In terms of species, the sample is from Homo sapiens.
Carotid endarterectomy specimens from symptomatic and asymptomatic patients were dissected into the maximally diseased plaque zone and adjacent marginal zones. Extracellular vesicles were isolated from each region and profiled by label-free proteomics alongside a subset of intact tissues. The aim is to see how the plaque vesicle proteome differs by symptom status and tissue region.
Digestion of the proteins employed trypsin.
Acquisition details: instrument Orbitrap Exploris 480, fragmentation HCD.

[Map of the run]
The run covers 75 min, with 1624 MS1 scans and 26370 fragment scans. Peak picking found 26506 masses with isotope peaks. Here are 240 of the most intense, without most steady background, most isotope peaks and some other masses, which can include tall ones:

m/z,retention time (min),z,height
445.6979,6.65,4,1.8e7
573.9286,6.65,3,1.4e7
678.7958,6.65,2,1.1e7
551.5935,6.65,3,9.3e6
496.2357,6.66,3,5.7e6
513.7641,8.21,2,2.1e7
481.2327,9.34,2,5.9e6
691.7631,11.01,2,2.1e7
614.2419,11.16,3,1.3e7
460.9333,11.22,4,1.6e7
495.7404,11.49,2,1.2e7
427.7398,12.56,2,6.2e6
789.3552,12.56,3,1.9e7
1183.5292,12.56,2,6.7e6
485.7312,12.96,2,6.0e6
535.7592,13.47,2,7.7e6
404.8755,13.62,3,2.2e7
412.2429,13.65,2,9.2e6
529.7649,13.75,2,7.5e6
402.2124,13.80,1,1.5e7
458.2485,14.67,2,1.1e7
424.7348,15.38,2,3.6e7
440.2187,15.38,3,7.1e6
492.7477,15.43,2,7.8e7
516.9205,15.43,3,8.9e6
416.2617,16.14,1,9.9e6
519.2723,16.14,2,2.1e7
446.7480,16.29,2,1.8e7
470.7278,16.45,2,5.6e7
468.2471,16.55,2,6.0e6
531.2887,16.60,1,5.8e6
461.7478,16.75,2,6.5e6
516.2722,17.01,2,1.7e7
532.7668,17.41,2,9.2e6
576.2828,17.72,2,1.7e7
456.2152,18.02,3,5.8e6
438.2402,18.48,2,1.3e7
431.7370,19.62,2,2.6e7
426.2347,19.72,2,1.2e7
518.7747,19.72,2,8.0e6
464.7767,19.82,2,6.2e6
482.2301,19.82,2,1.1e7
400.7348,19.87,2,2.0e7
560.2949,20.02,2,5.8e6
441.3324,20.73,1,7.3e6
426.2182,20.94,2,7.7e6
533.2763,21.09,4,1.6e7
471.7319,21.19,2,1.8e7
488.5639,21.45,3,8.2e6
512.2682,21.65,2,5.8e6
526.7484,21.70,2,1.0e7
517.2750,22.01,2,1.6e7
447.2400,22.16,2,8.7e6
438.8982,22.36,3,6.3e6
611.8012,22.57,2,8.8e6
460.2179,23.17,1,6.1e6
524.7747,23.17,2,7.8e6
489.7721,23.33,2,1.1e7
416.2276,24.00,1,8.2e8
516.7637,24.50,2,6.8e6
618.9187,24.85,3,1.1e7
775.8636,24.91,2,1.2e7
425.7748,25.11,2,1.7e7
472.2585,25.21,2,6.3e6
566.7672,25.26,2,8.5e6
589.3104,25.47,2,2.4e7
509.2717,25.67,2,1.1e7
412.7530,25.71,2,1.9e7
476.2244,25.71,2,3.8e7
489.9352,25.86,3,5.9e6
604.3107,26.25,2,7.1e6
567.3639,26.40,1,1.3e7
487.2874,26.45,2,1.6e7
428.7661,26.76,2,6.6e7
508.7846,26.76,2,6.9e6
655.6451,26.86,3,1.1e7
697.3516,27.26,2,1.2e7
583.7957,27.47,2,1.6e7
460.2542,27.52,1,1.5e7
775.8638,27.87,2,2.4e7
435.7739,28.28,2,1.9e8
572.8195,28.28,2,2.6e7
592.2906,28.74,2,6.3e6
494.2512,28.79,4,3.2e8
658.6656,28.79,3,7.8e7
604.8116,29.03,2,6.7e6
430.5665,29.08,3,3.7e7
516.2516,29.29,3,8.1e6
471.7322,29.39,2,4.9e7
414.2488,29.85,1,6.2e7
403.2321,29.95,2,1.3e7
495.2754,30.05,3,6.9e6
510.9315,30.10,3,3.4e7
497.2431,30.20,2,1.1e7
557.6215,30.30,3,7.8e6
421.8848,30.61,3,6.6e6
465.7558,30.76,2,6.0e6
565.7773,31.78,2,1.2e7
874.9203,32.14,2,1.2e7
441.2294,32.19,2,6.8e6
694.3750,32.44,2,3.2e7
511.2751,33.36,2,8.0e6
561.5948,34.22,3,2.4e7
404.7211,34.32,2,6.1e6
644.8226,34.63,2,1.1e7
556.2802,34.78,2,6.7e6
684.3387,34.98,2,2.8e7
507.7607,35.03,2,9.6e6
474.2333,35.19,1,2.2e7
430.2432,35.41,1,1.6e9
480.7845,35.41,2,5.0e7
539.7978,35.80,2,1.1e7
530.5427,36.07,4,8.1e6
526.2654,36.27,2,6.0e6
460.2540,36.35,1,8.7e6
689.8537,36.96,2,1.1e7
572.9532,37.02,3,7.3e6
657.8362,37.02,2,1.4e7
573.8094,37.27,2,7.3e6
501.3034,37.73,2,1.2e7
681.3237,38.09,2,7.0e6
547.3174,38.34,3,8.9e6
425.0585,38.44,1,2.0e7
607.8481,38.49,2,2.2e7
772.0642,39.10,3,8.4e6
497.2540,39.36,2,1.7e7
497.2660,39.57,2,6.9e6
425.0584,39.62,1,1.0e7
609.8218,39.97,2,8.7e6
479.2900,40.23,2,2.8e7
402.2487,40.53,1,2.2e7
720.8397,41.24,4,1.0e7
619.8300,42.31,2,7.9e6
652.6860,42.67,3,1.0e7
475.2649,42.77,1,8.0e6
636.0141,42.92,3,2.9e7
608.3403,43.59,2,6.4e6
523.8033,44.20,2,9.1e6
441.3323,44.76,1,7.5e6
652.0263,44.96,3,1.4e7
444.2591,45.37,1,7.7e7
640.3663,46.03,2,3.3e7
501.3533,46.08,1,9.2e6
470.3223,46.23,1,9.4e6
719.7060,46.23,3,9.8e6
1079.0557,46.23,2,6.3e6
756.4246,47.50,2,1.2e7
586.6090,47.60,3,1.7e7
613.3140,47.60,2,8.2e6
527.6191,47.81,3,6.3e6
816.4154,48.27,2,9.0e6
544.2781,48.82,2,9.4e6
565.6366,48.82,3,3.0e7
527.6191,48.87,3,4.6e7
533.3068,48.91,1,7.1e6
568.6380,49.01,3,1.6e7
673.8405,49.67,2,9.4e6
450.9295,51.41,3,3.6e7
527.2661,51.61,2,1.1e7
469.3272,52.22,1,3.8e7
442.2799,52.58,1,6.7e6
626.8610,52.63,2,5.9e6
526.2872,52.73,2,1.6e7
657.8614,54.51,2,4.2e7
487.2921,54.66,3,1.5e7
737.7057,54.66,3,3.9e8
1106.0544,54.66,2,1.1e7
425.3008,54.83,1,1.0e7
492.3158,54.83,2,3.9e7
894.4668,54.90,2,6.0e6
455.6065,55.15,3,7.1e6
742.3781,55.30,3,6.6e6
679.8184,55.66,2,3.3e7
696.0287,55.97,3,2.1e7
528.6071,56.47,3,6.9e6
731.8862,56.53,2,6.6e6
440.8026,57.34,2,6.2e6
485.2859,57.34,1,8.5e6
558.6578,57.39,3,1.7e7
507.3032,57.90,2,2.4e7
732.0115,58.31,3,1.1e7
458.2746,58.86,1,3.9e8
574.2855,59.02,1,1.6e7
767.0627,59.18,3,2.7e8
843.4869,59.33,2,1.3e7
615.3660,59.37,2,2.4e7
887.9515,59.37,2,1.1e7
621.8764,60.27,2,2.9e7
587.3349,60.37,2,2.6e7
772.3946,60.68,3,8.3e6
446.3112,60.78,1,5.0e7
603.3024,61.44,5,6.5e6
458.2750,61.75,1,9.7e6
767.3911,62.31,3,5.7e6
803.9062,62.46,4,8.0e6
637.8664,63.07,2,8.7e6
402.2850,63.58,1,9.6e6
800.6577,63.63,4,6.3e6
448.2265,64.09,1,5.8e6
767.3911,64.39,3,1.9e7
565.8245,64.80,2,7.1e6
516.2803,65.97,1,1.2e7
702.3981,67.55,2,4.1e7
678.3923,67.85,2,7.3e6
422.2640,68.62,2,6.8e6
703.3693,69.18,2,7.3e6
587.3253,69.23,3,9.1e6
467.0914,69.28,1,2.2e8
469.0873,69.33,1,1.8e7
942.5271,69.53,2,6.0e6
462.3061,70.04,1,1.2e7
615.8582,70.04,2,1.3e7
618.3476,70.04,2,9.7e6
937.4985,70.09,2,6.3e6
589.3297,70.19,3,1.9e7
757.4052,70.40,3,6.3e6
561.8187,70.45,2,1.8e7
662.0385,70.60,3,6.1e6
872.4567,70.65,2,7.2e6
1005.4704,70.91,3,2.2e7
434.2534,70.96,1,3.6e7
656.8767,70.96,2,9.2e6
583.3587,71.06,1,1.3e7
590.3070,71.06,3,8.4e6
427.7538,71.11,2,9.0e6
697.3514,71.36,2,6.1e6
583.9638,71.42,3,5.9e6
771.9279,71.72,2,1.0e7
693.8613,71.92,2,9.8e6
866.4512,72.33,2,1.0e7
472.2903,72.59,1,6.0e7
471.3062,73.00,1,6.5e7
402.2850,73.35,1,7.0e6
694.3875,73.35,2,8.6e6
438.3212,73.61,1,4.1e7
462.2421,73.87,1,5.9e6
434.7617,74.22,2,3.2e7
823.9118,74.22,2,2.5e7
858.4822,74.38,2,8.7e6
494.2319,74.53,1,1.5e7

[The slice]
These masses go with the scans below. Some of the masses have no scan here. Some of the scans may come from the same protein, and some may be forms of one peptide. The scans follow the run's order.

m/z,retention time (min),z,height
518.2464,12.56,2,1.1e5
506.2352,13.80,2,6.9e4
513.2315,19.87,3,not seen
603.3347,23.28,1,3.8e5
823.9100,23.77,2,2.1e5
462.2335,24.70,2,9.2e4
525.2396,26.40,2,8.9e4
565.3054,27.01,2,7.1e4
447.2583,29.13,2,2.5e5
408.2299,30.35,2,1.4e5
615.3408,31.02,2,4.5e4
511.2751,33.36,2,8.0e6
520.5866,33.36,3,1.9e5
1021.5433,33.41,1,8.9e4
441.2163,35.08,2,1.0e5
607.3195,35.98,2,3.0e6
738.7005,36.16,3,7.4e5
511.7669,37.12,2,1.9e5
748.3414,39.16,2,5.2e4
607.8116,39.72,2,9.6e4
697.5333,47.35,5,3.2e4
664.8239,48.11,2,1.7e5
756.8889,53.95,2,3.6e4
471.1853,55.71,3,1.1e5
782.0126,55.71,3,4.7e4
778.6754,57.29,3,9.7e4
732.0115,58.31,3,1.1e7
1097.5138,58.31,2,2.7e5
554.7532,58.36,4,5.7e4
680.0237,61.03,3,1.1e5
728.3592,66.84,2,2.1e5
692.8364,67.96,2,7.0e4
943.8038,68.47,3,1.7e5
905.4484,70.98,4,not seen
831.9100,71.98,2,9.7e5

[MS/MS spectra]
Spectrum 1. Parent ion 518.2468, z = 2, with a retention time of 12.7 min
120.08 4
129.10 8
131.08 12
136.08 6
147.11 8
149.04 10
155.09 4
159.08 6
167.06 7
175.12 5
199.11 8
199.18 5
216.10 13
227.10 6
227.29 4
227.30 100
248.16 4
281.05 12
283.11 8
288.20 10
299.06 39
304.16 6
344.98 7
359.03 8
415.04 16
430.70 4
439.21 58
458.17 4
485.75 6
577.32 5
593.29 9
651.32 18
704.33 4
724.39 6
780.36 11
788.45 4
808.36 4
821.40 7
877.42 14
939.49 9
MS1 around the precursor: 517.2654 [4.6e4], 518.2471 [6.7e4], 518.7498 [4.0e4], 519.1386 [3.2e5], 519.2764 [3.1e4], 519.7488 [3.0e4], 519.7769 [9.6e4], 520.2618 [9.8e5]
Plausible peptides:
  SAPENFNTR - 0.99
Source protein: Glypican-6 (GPC6, Q9Y625)
Fragment assignments:
  175.12 y1
  651.32 y5
  780.36 y6
  877.42 y7
  439.21 y7++
  159.08 b2
  430.70 y7-NH3++
  131.08 a2
  120.08 imm(F)

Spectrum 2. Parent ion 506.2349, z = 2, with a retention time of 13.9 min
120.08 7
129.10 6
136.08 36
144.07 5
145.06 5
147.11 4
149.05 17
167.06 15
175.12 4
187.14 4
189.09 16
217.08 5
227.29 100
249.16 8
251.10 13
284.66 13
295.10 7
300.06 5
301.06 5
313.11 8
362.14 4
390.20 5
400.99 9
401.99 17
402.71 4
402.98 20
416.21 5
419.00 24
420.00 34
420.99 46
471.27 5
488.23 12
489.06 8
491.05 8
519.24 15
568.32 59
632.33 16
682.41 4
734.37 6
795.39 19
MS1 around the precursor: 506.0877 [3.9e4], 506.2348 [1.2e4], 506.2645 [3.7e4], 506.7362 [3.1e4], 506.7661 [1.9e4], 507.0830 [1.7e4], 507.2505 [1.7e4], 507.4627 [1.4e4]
Plausible peptides:
  DTYIENEK - 0.99
Source protein: Dolichyl-diphosphooligosaccharide--protein glycosyltransferase subunit 1 (RPN1, P04843)
Fragment assignments:
  147.11 y1
  390.20 y3
  519.24 y4
  632.33 y5
  795.39 y6
  217.08 b2
  129.10 y1-H2O
  362.14 b3-H2O
  189.09 a2
  136.08 imm(Y)

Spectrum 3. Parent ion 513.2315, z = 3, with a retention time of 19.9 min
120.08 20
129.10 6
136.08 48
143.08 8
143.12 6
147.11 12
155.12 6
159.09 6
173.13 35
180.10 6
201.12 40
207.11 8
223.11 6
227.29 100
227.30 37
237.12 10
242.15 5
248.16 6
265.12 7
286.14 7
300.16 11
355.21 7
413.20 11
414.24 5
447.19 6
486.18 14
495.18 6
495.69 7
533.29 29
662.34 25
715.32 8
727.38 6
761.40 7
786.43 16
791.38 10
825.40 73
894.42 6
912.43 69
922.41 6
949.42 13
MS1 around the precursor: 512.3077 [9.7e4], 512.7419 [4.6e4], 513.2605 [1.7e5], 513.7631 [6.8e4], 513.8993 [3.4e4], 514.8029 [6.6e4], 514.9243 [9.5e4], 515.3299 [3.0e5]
Plausible peptides:
  AAADLM(ox)AYC(cam)EAHAK - 0.90
Source protein: Guanine nucleotide-binding protein G(I)/G(S)/G(O) subunit gamma-2 (GNG2, P59768)
Fragment assignments:
  147.11 y1
  355.21 y3
  715.32 y6
  949.42 y8
  143.08 b2
  129.10 y1-H2O
  201.12 y2-NH3
  136.08 imm(Y)

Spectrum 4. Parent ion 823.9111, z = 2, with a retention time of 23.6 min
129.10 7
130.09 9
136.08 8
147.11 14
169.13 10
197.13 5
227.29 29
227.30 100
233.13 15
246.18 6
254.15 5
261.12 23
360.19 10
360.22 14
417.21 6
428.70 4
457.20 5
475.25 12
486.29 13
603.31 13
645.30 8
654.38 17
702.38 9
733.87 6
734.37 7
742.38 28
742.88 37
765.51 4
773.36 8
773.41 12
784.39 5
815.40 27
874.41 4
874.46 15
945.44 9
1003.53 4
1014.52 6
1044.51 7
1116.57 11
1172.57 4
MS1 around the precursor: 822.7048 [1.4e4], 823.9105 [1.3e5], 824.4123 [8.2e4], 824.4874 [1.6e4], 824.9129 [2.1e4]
Plausible peptides:
  YPVGNNQTAVQDNVK - 0.99
Source protein: Aquaporin-1 (AQP1, P29972)
Fragment assignments:
  147.11 y1
  246.18 y2
  360.22 y3
  475.25 y4
  603.31 y5
  702.38 y6
  773.41 y7
  874.46 y8
  1116.57 y10
  742.38 y14++
  261.12 b2
  360.19 b3
  417.21 b4
  645.30 b6
  773.36 b7
  874.41 b8
  945.44 b9
  1044.51 b10
  1172.57 b11
  129.10 y1-H2O
  130.09 y1-NH3
  733.87 y14-NH3++
  233.13 a2
  815.40 parent-NH3++
  169.13 internal-PV-CO
  197.13 internal-PV
  254.15 internal-PVG
  457.20 internal-VQDN
  136.08 imm(Y)
  734.37 y14-NH3++ M+1
  742.88 y14++ M+1

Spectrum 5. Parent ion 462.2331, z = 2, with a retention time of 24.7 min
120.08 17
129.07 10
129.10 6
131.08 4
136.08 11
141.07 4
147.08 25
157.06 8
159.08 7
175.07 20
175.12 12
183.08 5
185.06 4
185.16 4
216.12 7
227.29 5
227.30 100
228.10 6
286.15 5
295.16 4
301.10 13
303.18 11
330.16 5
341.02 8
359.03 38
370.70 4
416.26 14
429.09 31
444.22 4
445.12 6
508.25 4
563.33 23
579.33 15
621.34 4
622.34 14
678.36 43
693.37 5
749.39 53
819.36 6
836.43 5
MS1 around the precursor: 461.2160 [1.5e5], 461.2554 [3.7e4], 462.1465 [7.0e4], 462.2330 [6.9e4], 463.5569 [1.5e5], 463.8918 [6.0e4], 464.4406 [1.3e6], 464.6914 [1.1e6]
Plausible peptides:
  SSADFLQR - 0.99
Source protein: Neurogenic locus notch homolog protein 3 (NOTCH3, Q9UM47)
Fragment assignments:
  175.12 y1
  303.18 y2
  416.26 y3
  563.33 y4
  678.36 y5
  749.39 y6
  836.43 y7
  175.07 b2
  286.15 y2-NH3
  157.06 b2-H2O
  228.10 b3-H2O
  147.08 a2
  131.08 internal-SA-CO
  141.07 internal-SA-H2O
  159.08 internal-SA
  120.08 imm(F)

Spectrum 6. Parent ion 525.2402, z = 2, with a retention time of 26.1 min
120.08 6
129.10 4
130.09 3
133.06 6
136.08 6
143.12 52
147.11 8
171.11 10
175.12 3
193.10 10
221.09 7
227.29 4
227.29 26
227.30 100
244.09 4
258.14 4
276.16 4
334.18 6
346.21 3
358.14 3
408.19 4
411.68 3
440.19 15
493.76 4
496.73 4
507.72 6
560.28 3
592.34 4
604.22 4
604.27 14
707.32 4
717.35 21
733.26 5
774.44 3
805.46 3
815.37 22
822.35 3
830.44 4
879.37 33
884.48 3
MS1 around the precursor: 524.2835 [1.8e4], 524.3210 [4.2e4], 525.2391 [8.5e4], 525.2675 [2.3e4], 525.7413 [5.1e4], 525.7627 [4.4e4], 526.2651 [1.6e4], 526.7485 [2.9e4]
Plausible peptides:
  GIGDM(ox)FHEK - 0.99
Source protein: Collagen alpha-2(VI) chain (COL6A2, P12110)
Fragment assignments:
  147.11 y1
  276.16 y2
  560.28 y4
  707.32 y5
  822.35 y6
  411.68 y6++
  879.37 y7
  440.19 y7++
  496.73 y8++
  171.11 b2
  129.10 y1-H2O
  130.09 y1-NH3
  258.14 y2-H2O
  815.37 y7-CH4SO
  408.19 y7-CH4SO++
  143.12 a2
  120.08 imm(F)

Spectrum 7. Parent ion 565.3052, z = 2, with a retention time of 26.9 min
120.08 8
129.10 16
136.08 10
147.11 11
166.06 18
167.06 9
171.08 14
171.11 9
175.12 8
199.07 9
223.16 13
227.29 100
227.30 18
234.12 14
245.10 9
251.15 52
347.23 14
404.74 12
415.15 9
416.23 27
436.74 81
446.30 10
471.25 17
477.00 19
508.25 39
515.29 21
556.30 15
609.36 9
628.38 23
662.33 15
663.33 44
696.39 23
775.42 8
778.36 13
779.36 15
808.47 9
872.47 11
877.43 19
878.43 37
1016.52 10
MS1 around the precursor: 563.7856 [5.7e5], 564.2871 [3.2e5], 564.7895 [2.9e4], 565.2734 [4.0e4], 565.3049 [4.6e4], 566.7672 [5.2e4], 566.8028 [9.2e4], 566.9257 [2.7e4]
Plausible peptides:
  LGSPM(ox)IVGSPR - 0.98
Source protein: Myeloid-associated differentiation marker (MYADM, Q96S97)
Fragment assignments:
  175.12 y1
  416.23 y4
  515.29 y5
  628.38 y6
  775.42 y7
  872.47 y8
  436.74 y8++
  1016.52 y10
  171.11 b2
  808.47 y8-CH4SO
  404.74 y8-CH4SO++
  471.25 y9-H2O++
  556.30 parent-H2O++

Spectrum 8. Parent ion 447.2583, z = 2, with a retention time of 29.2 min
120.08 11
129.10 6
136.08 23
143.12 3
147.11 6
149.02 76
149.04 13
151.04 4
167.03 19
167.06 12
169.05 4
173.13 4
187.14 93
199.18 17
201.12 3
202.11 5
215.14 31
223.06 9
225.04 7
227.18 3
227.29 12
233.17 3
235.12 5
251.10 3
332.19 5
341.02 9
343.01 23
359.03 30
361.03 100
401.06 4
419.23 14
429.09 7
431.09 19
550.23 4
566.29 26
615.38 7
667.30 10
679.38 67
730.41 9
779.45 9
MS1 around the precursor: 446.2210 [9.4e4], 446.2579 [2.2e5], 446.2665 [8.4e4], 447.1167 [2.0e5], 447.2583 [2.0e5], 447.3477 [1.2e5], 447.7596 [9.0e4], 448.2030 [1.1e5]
Plausible peptides:
  TLLFSGQK - 0.99
Source protein: Prolow-density lipoprotein receptor-related protein 1 (LRP1, Q07954)
Fragment assignments:
  147.11 y1
  332.19 y3
  419.23 y4
  566.29 y5
  679.38 y6
  215.14 b2
  129.10 y1-H2O
  187.14 a2
  120.08 imm(F)

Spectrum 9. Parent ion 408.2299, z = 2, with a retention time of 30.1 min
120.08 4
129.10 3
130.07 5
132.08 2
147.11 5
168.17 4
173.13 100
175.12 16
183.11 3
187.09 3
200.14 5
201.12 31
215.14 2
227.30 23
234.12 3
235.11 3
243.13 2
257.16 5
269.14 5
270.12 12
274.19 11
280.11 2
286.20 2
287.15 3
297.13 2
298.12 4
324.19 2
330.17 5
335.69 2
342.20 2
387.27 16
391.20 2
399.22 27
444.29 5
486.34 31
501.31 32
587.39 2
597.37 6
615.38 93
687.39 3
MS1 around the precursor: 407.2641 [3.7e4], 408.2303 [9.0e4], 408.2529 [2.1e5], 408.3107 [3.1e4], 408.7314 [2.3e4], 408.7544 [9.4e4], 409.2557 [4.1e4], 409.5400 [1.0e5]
Plausible peptides:
  QWGGLVR - 0.99
Source protein: Phospholipid scramblase 3 (PLSCR3, Q9NRY6)
Fragment assignments:
  175.12 y1
  274.19 y2
  387.27 y3
  444.29 y4
  501.31 y5
  687.39 y6
  257.16 y2-NH3
  335.69 y6-NH3++
  297.13 b2-H2O
  298.12 b2-NH3
  287.15 a2
  399.22 parent-H2O++

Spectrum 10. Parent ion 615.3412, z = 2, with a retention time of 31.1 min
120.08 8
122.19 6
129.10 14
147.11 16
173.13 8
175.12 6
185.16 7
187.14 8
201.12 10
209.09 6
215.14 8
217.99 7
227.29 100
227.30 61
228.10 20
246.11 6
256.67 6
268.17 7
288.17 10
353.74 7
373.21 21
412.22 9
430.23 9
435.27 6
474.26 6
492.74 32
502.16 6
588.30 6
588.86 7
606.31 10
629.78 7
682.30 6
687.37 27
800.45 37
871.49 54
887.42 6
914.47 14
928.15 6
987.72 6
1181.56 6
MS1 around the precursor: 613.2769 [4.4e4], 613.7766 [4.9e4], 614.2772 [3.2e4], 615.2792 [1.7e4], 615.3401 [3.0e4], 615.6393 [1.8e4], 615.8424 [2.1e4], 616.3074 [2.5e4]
Plausible peptides:
  GSTLAIVNTPEK - 0.99
Source protein: C-type lectin domain family 5 member A (CLEC5A, Q9NY25)
Fragment assignments:
  147.11 y1
  373.21 y3
  474.26 y4
  588.30 y5
  687.37 y6
  800.45 y7
  871.49 y8
  246.11 b3
  430.23 b5
  129.10 y1-H2O
  228.10 b3-H2O
  412.22 b5-H2O

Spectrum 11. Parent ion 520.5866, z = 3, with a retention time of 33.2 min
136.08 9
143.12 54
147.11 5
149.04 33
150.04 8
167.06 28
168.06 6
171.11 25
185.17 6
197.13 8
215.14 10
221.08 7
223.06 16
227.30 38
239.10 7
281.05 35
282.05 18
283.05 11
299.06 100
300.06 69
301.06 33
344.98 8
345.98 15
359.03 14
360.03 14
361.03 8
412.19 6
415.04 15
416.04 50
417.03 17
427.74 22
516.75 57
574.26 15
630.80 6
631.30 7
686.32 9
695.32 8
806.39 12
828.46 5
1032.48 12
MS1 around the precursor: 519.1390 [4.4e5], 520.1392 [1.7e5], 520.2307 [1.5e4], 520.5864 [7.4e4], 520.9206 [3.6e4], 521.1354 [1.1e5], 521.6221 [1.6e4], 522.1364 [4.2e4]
Plausible peptides:
  GLELDPEGSLHHQQ - 0.90
Source protein: Integrin alpha-5 (ITGA5, P08648)
Fragment assignments:
  412.19 y3
  806.39 y7
  1032.48 y9
  516.75 y9++
  574.26 y10++
  630.80 y11++
  695.32 y12++
  171.11 b2
  686.32 y12-H2O++
  143.12 a2
  631.30 y11++ M+1

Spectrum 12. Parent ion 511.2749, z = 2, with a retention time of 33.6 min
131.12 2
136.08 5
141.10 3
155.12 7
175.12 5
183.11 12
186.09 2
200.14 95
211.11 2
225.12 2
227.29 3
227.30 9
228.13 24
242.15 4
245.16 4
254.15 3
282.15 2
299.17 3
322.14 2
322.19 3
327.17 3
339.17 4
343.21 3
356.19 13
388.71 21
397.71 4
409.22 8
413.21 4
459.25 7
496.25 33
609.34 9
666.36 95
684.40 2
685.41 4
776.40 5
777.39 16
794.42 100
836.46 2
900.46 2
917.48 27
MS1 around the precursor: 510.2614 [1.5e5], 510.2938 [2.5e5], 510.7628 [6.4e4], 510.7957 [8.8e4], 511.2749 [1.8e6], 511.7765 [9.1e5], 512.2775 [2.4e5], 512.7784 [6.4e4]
Plausible peptides:
  NLQGISSFR - 0.99
Source protein: Collagen alpha-2(VI) chain (COL6A2, P12110)
Fragment assignments:
  175.12 y1
  322.19 y2
  409.22 y3
  496.25 y4
  609.34 y5
  666.36 y6
  794.42 y7
  397.71 y7++
  228.13 b2
  356.19 b3
  413.21 b4
  776.40 y7-H2O
  777.39 y7-NH3
  388.71 y7-H2O++
  211.11 b2-NH3
  339.17 b3-NH3
  200.14 a2
  186.09 internal-QG
  242.15 internal-LQ
  299.17 internal-LQG
  322.14 internal-SSF

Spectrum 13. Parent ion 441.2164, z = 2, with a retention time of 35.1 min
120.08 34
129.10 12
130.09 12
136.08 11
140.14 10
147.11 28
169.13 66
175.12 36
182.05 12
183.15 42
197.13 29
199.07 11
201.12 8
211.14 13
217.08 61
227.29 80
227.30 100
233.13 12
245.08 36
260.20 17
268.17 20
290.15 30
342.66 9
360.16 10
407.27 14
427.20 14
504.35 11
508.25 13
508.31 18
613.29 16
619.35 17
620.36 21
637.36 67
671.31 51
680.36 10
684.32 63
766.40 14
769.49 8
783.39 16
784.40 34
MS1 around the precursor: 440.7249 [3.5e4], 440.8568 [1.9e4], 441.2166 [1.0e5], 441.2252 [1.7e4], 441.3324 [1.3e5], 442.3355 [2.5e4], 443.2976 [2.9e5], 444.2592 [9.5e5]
Plausible peptides:
  DEETFLK - 0.65
  DEEFTLK - 0.35
More than one peptide fits the precursor and some of the fragments.
Source protein: Ankyrin repeat domain-containing protein 2 (ANKRD2, Q9GZV1), if the peptide is right
Fragment assignments (best match):
  147.11 y1
  260.20 y2
  407.27 y3
  508.31 y4
  637.36 y5
  766.40 y6
  245.08 b2
  129.10 y1-H2O
  130.09 y1-NH3
  619.35 y5-H2O
  217.08 a2
  120.08 imm(F)

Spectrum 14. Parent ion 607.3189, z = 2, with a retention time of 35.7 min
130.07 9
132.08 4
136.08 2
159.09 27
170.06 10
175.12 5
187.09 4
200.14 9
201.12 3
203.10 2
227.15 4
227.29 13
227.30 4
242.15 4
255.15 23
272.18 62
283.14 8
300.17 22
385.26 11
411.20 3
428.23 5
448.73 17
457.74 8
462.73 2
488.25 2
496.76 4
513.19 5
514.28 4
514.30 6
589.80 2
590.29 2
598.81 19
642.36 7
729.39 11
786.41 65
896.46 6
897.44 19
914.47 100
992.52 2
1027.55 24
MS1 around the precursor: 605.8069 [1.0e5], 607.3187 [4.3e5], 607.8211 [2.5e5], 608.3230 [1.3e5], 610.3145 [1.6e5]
Plausible peptides:
  WLQGSQELPR - 0.99
Source protein: Immunoglobulin heavy constant alpha 1 (IGHA1, P01876) (or a close relative)
Fragment assignments:
  175.12 y1
  385.26 y3
  514.30 y4
  642.36 y5
  729.39 y6
  786.41 y7
  914.47 y8
  457.74 y8++
  1027.55 y9
  514.28 y9++
  300.17 b2
  428.23 b3
  896.46 y8-H2O
  897.44 y8-NH3
  448.73 y8-H2O++
  411.20 b3-NH3
  598.81 parent-NH3++
  242.15 internal-LQ
  159.09 imm(W)

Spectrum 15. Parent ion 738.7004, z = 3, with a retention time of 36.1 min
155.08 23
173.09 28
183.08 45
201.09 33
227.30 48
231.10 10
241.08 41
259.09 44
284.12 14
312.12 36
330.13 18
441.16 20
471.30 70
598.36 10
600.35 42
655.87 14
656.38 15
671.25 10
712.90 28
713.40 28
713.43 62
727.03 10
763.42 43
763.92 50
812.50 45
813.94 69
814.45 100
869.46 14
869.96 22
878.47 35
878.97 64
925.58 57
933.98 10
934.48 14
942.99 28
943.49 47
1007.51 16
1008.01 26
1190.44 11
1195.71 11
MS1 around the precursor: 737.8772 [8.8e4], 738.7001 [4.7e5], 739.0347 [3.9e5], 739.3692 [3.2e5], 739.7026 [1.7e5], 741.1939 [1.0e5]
Plausible peptides:
  EAEEETTNDNGVLVLEPARK - 0.99
Source protein: Cell surface glycoprotein MUC18 (MCAM, P43121)
Fragment assignments:
  471.30 y4
  600.35 y5
  713.43 y6
  812.50 y7
  925.58 y8
  1195.71 y11
  598.36 y11++
  655.87 y12++
  712.90 y13++
  763.42 y14++
  813.94 y15++
  878.47 y16++
  942.99 y17++
  1007.51 y18++
  201.09 b2
  330.13 b3
  1190.44 b11
  869.46 y16-H2O++
  869.96 y16-NH3++
  933.98 y17-H2O++
  934.48 y17-NH3++
  183.08 b2-H2O
  312.12 b3-H2O
  441.16 b4-H2O
  671.25 b6-H2O
  173.09 a2
  231.10 internal-ET
  241.08 internal-EE-H2O
  259.09 internal-EE
  656.38 y12++ M+1
  713.40 y13++ M+1
  763.92 y14++ M+1
  814.45 y15++ M+1
  878.97 y16++ M+1
  943.49 y17++ M+1
  1008.01 y18++ M+1

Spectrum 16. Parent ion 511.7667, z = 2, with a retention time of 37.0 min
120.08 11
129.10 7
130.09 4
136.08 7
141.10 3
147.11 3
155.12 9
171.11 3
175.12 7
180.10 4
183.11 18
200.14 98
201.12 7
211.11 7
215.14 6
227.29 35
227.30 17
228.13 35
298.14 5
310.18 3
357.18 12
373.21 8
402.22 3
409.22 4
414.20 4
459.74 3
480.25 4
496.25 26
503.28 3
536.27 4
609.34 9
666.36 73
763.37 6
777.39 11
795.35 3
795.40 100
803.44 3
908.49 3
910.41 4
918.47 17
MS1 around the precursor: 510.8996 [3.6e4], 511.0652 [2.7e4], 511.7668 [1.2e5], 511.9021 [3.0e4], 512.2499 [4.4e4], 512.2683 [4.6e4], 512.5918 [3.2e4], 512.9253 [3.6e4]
Against scan 12, the neutral mass is about 0.98 Da heavier. Recurring here: that scan's b2, y1, y3, y4, y5 and y6. Shifted by that mass: that scan's b3 to 357.18, b4 to 414.20, y7 to 795.40.
Plausible peptides:
  NLQ(deam)GISSFR - 0.99
Source protein: Collagen alpha-2(VI) chain (COL6A2, P12110)
Fragment assignments:
  175.12 y1
  409.22 y3
  496.25 y4
  609.34 y5
  666.36 y6
  795.40 y7
  908.49 y8
  228.13 b2
  357.18 b3
  414.20 b4
  777.39 y7-H2O
  211.11 b2-NH3
  200.14 a2
  171.11 internal-GI
  183.11 internal-IS-H2O
  201.12 internal-IS
  120.08 imm(F)

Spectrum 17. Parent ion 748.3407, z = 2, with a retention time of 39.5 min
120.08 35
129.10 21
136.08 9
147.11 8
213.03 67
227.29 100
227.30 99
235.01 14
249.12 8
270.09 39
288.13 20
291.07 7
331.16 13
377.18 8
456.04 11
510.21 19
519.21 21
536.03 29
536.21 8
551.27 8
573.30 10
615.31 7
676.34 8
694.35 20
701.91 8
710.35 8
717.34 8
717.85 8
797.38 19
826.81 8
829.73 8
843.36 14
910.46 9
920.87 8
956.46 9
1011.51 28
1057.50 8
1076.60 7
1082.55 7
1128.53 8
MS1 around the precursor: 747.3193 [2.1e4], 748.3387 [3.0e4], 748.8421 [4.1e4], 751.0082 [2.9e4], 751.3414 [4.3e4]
Plausible peptides: unassigned

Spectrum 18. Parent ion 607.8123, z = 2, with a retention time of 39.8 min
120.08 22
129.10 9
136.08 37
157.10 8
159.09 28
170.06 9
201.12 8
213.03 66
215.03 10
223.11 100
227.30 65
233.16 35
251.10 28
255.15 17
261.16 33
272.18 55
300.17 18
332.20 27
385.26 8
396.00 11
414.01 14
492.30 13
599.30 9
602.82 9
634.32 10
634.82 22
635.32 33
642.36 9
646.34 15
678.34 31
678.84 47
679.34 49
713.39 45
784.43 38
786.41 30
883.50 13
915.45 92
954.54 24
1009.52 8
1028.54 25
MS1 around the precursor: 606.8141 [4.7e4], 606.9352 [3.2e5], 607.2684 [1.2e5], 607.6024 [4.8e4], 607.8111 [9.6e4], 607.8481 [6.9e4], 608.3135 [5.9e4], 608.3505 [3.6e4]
Compared with scan 14, the neutral mass is about 0.99 Da heavier. Recurring here: scan 14's b2, y3, y5 and y7. Shifted by that mass: scan 14's y8 to 915.45, y9 to 1028.54.
Plausible peptides:
  WLQ(deam)GSQELPR - 0.99
Source protein: Immunoglobulin heavy constant alpha 1 (IGHA1, P01876) (or a close relative)
Fragment assignments:
  385.26 y3
  642.36 y5
  786.41 y7
  915.45 y8
  1028.54 y9
  300.17 b2
  599.30 parent-NH3++
  159.09 imm(W)

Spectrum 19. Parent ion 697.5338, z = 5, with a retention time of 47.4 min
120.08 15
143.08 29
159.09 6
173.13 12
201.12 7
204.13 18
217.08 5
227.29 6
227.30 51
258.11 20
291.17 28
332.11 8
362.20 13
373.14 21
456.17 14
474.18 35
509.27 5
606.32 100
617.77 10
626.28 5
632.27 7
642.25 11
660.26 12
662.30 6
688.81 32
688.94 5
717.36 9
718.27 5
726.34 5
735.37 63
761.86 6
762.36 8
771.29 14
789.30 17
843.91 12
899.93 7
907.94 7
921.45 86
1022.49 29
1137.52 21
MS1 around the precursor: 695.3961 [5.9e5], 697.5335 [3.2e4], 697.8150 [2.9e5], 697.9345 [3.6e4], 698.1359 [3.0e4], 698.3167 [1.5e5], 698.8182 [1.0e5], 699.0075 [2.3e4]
Plausible peptides:
  SLFPGHPHSAYEQAFQGDESVRIDAM(ox)DVHVK - 0.40
Source protein: Prolow-density lipoprotein receptor-related protein 1 (LRP1, Q07954), if the peptide is right
Fragment assignments:
  843.91 y15++
  907.94 y16++
  201.12 b2
  726.34 b13++
  761.86 b14++
  173.13 a2
  120.08 imm(F)
  762.36 b14++ M+1

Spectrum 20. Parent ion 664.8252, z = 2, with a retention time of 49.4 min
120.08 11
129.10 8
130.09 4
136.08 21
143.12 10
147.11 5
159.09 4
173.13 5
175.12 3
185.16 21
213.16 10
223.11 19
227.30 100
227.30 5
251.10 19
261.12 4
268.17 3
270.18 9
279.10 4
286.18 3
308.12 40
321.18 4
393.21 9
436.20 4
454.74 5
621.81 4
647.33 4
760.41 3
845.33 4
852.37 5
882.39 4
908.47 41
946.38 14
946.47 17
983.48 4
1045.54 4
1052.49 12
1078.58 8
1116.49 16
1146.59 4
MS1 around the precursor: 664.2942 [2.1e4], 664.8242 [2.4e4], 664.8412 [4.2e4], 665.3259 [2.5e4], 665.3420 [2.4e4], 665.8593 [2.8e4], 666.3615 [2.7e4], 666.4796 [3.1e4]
Plausible peptides:
  VLGITDM(ox)FDSSK - 0.99
Source protein: Glia-derived nexin (SERPINE2, P07093)
Fragment assignments:
  147.11 y1
  321.18 y3
  436.20 y4
  845.33 y7
  946.38 y8
  1116.49 y10
  213.16 b2
  270.18 b3
  129.10 y1-H2O
  130.09 y1-NH3
  882.39 y8-CH4SO
  1052.49 y10-CH4SO
  185.16 a2
  120.08 imm(F)

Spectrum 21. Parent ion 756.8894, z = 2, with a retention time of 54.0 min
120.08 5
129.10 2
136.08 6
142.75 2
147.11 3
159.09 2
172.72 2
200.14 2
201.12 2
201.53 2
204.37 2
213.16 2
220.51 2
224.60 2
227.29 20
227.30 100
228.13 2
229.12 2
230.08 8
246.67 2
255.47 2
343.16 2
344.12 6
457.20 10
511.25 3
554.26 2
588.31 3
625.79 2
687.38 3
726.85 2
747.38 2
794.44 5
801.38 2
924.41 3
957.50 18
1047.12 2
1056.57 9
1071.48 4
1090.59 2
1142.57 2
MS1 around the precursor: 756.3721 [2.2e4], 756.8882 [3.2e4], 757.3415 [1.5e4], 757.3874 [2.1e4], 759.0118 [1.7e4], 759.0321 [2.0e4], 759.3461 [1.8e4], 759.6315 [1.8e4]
Plausible peptides:
  NDNLVYVYNLGTK - 0.99
Source protein: Laminin subunit alpha-4 (LAMA4, Q16363)
Fragment assignments:
  147.11 y1
  794.44 y7
  957.50 y8
  1056.57 y9
  230.08 b2
  344.12 b3
  457.20 b4
  129.10 y1-H2O
  801.38 b7-NH3
  343.16 internal-DNL
  136.08 imm(Y)

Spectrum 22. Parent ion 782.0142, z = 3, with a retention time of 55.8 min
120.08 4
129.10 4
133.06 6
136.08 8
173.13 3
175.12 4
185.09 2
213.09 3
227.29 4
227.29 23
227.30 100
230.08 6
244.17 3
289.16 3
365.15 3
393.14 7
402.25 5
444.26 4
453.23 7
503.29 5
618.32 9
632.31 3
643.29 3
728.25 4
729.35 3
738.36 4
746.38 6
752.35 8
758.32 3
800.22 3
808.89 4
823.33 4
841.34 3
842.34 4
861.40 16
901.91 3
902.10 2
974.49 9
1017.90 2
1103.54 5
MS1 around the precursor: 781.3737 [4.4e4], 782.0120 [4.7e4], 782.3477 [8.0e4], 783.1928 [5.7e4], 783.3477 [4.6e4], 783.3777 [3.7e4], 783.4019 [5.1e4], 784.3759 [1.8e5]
Plausible peptides: unassigned

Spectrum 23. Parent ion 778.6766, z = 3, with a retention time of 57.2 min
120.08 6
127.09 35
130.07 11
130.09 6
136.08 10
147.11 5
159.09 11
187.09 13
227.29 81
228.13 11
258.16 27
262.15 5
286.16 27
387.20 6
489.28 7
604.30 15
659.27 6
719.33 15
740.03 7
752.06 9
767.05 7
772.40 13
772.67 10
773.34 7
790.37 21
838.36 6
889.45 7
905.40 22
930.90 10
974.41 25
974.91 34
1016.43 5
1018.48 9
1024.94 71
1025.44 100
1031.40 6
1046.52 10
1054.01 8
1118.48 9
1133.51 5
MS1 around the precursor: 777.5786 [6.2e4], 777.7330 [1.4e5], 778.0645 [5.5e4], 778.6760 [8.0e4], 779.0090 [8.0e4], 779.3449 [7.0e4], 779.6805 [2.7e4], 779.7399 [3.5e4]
Plausible peptides:
  VWTSGQVEEYDLDADDINSR + a sodium ion in place of a proton (+21.982 Da) (site open) - 0.90
Source protein: Aquaporin-1 (AQP1, P29972)
Fragment assignments:
  262.15 y2
  489.28 y4
  604.30 y5
  719.33 y6
  790.37 y7
  905.40 y8
  1018.48 y9
  1133.51 y10
  838.36 y14++
  930.90 y16++
  974.41 y17++
  1024.94 y18++
  286.16 b2
  387.20 b3
  773.34 y7-NH3
  1016.43 y18-NH3++
  258.16 a2
  772.67 parent-H2O+++
  228.13 internal-QV
  136.08 imm(Y)
  159.09 imm(W)
  974.91 y17++ M+1
  1025.44 y18++ M+1

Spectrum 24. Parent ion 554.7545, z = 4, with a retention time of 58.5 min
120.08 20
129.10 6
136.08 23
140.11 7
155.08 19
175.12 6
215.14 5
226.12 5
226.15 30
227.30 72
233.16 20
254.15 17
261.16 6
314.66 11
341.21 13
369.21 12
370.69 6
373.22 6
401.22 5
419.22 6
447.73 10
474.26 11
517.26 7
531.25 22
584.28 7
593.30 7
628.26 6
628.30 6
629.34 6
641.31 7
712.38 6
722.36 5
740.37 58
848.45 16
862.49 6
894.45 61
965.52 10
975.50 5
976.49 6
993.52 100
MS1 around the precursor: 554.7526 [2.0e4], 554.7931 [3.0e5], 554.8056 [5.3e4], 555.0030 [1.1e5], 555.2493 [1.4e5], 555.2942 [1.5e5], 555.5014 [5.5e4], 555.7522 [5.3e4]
Plausible peptides:
  YGGLHFSDQVEVFSPPGSDR with a sodium ion in place of a proton (+21.982 Da) (unlocalised) - 0.40
Source protein: Collagen alpha-2(VI) chain (COL6A2, P12110), if the peptide is right
Fragment assignments:
  175.12 y1
  531.25 y5
  628.30 y6
  314.66 y6++
  120.08 imm(F)
  136.08 imm(Y)

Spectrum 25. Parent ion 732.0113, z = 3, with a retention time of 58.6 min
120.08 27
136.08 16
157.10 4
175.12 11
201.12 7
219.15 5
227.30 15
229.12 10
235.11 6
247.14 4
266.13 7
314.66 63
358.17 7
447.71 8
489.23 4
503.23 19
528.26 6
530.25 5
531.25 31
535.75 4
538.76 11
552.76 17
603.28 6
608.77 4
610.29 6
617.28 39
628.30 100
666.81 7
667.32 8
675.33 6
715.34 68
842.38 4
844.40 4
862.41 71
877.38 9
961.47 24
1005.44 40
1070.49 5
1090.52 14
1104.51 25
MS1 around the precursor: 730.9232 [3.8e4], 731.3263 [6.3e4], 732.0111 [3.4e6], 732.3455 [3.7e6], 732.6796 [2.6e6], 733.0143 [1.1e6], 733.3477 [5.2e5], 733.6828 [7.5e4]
Plausible peptides:
  YGGLHFSDQVEVFSPPGSDR - 0.99
Source protein: Collagen alpha-2(VI) chain (COL6A2, P12110)
Fragment assignments:
  175.12 y1
  531.25 y5
  266.13 y5++
  628.30 y6
  314.66 y6++
  715.34 y7
  358.17 y7++
  862.41 y8
  961.47 y9
  1090.52 y10
  528.26 b5
  675.33 b6
  877.38 b8
  1005.44 b9
  503.23 b9++
  1104.51 b10
  552.76 b10++
  617.28 b11++
  666.81 b12++
  610.29 y6-H2O
  844.40 y8-H2O
  608.77 b11-NH3++
  201.12 internal-VE-CO
  219.15 internal-VF-CO
  229.12 internal-VE
  235.11 internal-FS
  247.14 internal-VF
  120.08 imm(F)
  136.08 imm(Y)
  667.32 b12++ M+1

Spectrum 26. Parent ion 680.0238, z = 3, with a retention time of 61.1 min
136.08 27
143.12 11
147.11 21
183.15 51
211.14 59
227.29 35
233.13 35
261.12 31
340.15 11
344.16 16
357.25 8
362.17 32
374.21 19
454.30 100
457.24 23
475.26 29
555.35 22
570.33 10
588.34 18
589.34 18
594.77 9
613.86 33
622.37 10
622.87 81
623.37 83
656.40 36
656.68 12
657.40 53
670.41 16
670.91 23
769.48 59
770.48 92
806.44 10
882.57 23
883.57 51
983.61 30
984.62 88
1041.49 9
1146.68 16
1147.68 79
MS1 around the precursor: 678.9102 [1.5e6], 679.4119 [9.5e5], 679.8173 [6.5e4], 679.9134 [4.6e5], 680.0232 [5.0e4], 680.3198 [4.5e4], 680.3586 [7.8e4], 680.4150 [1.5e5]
Plausible peptides: unidentified

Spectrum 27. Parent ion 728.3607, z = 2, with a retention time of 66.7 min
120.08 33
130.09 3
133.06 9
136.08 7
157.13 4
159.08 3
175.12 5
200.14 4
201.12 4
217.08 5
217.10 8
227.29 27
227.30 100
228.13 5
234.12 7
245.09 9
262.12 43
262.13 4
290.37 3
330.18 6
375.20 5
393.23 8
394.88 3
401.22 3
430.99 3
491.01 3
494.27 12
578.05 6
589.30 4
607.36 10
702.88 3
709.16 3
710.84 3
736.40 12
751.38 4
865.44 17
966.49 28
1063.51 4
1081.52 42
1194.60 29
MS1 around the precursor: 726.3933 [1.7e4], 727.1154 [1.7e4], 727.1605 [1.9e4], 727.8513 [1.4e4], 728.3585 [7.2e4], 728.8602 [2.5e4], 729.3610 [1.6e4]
Plausible peptides:
  FNLDTEELTAFR - 0.99
Source protein: Integrin alpha-X (ITGAX, P20702)
Fragment assignments:
  175.12 y1
  393.23 y3
  494.27 y4
  607.36 y5
  736.40 y6
  865.44 y7
  966.49 y8
  1081.52 y9
  1194.60 y10
  262.12 b2
  375.20 b3
  245.09 b2-NH3
  234.12 a2
  200.14 internal-NL-CO
  217.08 internal-DT
  228.13 internal-NL
  120.08 imm(F)

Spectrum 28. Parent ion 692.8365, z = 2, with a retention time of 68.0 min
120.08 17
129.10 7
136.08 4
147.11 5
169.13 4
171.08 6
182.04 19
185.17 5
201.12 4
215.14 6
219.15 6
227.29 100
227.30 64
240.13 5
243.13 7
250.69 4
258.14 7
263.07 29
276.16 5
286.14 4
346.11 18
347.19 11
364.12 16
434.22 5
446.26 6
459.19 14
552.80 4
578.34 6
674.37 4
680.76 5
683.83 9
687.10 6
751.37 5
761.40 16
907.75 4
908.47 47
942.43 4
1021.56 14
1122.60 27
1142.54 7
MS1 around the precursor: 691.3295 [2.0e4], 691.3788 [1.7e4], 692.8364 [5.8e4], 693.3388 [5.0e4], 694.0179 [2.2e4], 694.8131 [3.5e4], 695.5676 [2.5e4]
Plausible peptides:
  N(deam)M(ox)TLFSDLVAEK - 0.99
Source protein: Collagen alpha-2(VI) chain (COL6A2, P12110)
Fragment assignments:
  147.11 y1
  276.16 y2
  347.19 y3
  446.26 y4
  674.37 y6
  761.40 y7
  908.47 y8
  1021.56 y9
  1122.60 y10
  263.07 b2
  364.12 b3
  129.10 y1-H2O
  258.14 y2-H2O
  552.80 y10-H2O++
  346.11 b3-H2O
  459.19 b4-H2O
  683.83 parent-H2O++
  215.14 internal-TL
  120.08 imm(F)

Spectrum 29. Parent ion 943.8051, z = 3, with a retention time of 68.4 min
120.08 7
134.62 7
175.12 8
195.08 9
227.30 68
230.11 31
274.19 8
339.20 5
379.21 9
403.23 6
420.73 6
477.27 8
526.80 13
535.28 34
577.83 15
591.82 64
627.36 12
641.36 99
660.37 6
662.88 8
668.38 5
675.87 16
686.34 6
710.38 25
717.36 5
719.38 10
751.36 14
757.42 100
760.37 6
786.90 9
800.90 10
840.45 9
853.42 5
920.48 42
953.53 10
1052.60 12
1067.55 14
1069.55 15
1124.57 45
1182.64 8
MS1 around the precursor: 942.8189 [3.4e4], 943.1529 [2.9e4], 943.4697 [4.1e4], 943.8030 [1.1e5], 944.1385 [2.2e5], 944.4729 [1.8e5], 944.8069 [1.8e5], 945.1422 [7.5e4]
Plausible peptides:
  TQPLQHHNLLVC(triox)SVSGFYPGSIEVR - 0.85
Source protein: HLA class II histocompatibility antigen, DRB1 beta chain (HLA-DRB1, P01911) (or a close relative)
Fragment assignments:
  175.12 y1
  274.19 y2
  403.23 y3
  660.37 y6
  757.42 y7
  379.21 y7++
  920.48 y8
  1067.55 y9
  1124.57 y10
  230.11 b2
  1069.55 b9
  535.28 b9++
  1182.64 b10
  591.82 b10++
  641.36 b11++
  760.37 b13++
  853.42 b15++
  751.36 b13-H2O++
  800.90 b14-H2O++
  339.20 internal-QPL
  120.08 imm(F)

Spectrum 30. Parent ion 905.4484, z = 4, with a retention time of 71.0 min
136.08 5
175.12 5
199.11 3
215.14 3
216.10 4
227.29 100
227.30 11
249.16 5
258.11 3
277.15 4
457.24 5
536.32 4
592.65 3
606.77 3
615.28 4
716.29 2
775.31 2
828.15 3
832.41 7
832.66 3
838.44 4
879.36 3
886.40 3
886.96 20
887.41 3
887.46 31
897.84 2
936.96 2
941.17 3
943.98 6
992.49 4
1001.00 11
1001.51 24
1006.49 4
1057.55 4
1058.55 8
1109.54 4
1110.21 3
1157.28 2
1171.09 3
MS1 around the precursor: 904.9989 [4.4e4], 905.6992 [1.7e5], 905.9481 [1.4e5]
Plausible peptides:
  YLPEIM(ox)NDGLTNQINNPEVDVDITRPDTFIR - 0.90
Source protein: Glypican-6 (GPC6, Q9Y625)
Fragment assignments:
  175.12 y1
  536.32 y4
  838.44 y14++
  886.96 y15++
  943.98 y16++
  1001.00 y17++
  1057.55 y18++
  277.15 b2
  992.49 y17-NH3++
  249.16 a2
  457.24 internal-LTNQ
  716.29 internal-PEIM(ox)ND
  136.08 imm(Y)
  887.46 y15++ M+1
  1001.51 y17++ M+1

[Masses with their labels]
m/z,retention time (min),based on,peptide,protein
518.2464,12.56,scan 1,SAPENFNTR,GPC6
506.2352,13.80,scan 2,DTYIENEK,RPN1
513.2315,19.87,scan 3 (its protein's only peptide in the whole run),AAADLM(ox)AYC(cam)EAHAK,GNG2 (rests on one peptide)
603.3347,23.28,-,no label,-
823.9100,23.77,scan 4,YPVGNNQTAVQDNVK,AQP1
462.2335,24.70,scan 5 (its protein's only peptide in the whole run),SSADFLQR,NOTCH3 (rests on one peptide)
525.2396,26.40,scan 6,GIGDM(ox)FHEK,COL6A2
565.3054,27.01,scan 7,LGSPM(ox)IVGSPR,MYADM
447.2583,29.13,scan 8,TLLFSGQK,LRP1
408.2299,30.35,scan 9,QWGGLVR,PLSCR3
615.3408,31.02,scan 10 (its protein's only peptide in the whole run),GSTLAIVNTPEK,CLEC5A (rests on one peptide)
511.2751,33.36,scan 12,NLQGISSFR,COL6A2
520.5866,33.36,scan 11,GLELDPEGSLHHQQ,ITGA5
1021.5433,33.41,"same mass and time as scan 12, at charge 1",NLQGISSFR,COL6A2
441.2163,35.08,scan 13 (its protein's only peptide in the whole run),DEETFLK (uncertain),"ANKRD2, if the peptide is right (rests on one peptide)"
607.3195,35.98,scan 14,WLQGSQELPR,IGHA1 (or a close relative)
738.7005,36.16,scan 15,EAEEETTNDNGVLVLEPARK,MCAM
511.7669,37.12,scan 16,NLQ(deam)GISSFR,COL6A2
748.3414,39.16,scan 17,no label,-
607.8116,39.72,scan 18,WLQ(deam)GSQELPR,IGHA1 (or a close relative)
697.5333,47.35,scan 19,SLFPGHPHSAYEQAFQGDESVRIDAM(ox)DVHVK (only a guess),"LRP1, if the peptide is right"
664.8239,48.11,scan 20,VLGITDM(ox)FDSSK,SERPINE2
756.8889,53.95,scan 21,NDNLVYVYNLGTK,LAMA4
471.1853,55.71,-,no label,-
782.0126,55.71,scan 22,no label,-
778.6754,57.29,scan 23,"VWTSGQVEEYDLDADDINSR plus a sodium ion in place of a proton (+21.982 Da), site not determined",AQP1
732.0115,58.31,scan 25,YGGLHFSDQVEVFSPPGSDR,COL6A2
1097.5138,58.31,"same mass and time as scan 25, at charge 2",YGGLHFSDQVEVFSPPGSDR,COL6A2
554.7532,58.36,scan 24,YGGLHFSDQVEVFSPPGSDR + a sodium ion in place of a proton (+21.982 Da) (site open) (only a guess),"COL6A2, if the peptide is right"
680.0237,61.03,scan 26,no label,-
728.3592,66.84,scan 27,FNLDTEELTAFR,ITGAX
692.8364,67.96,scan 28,N(deam)M(ox)TLFSDLVAEK,COL6A2
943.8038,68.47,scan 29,TQPLQHHNLLVC(triox)SVSGFYPGSIEVR,HLA-DRB1 (or a close relative)
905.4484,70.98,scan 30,YLPEIM(ox)NDGLTNQINNPEVDVDITRPDTFIR,GPC6
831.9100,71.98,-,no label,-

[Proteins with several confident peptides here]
- Scans 1 and 30: 2 peptides of Glypican-6 (GPC6, Q9Y625). These scans cover residues 355-363 and 431-461 of its 555 residues.
- Scans 4 and 23: 2 peptides of Aquaporin-1 (AQP1, P29972). These scans cover residues 37-51 and 244-263 of its 269 residues.
- Scans 6, 12, 16, 25 and 28: 4 peptides of Collagen alpha-2(VI) chain (COL6A2, P12110). These scans cover residues 96-115, 121-129, 758-766 and 785-796 of its 1019 residues. Scan 24 may belong here too.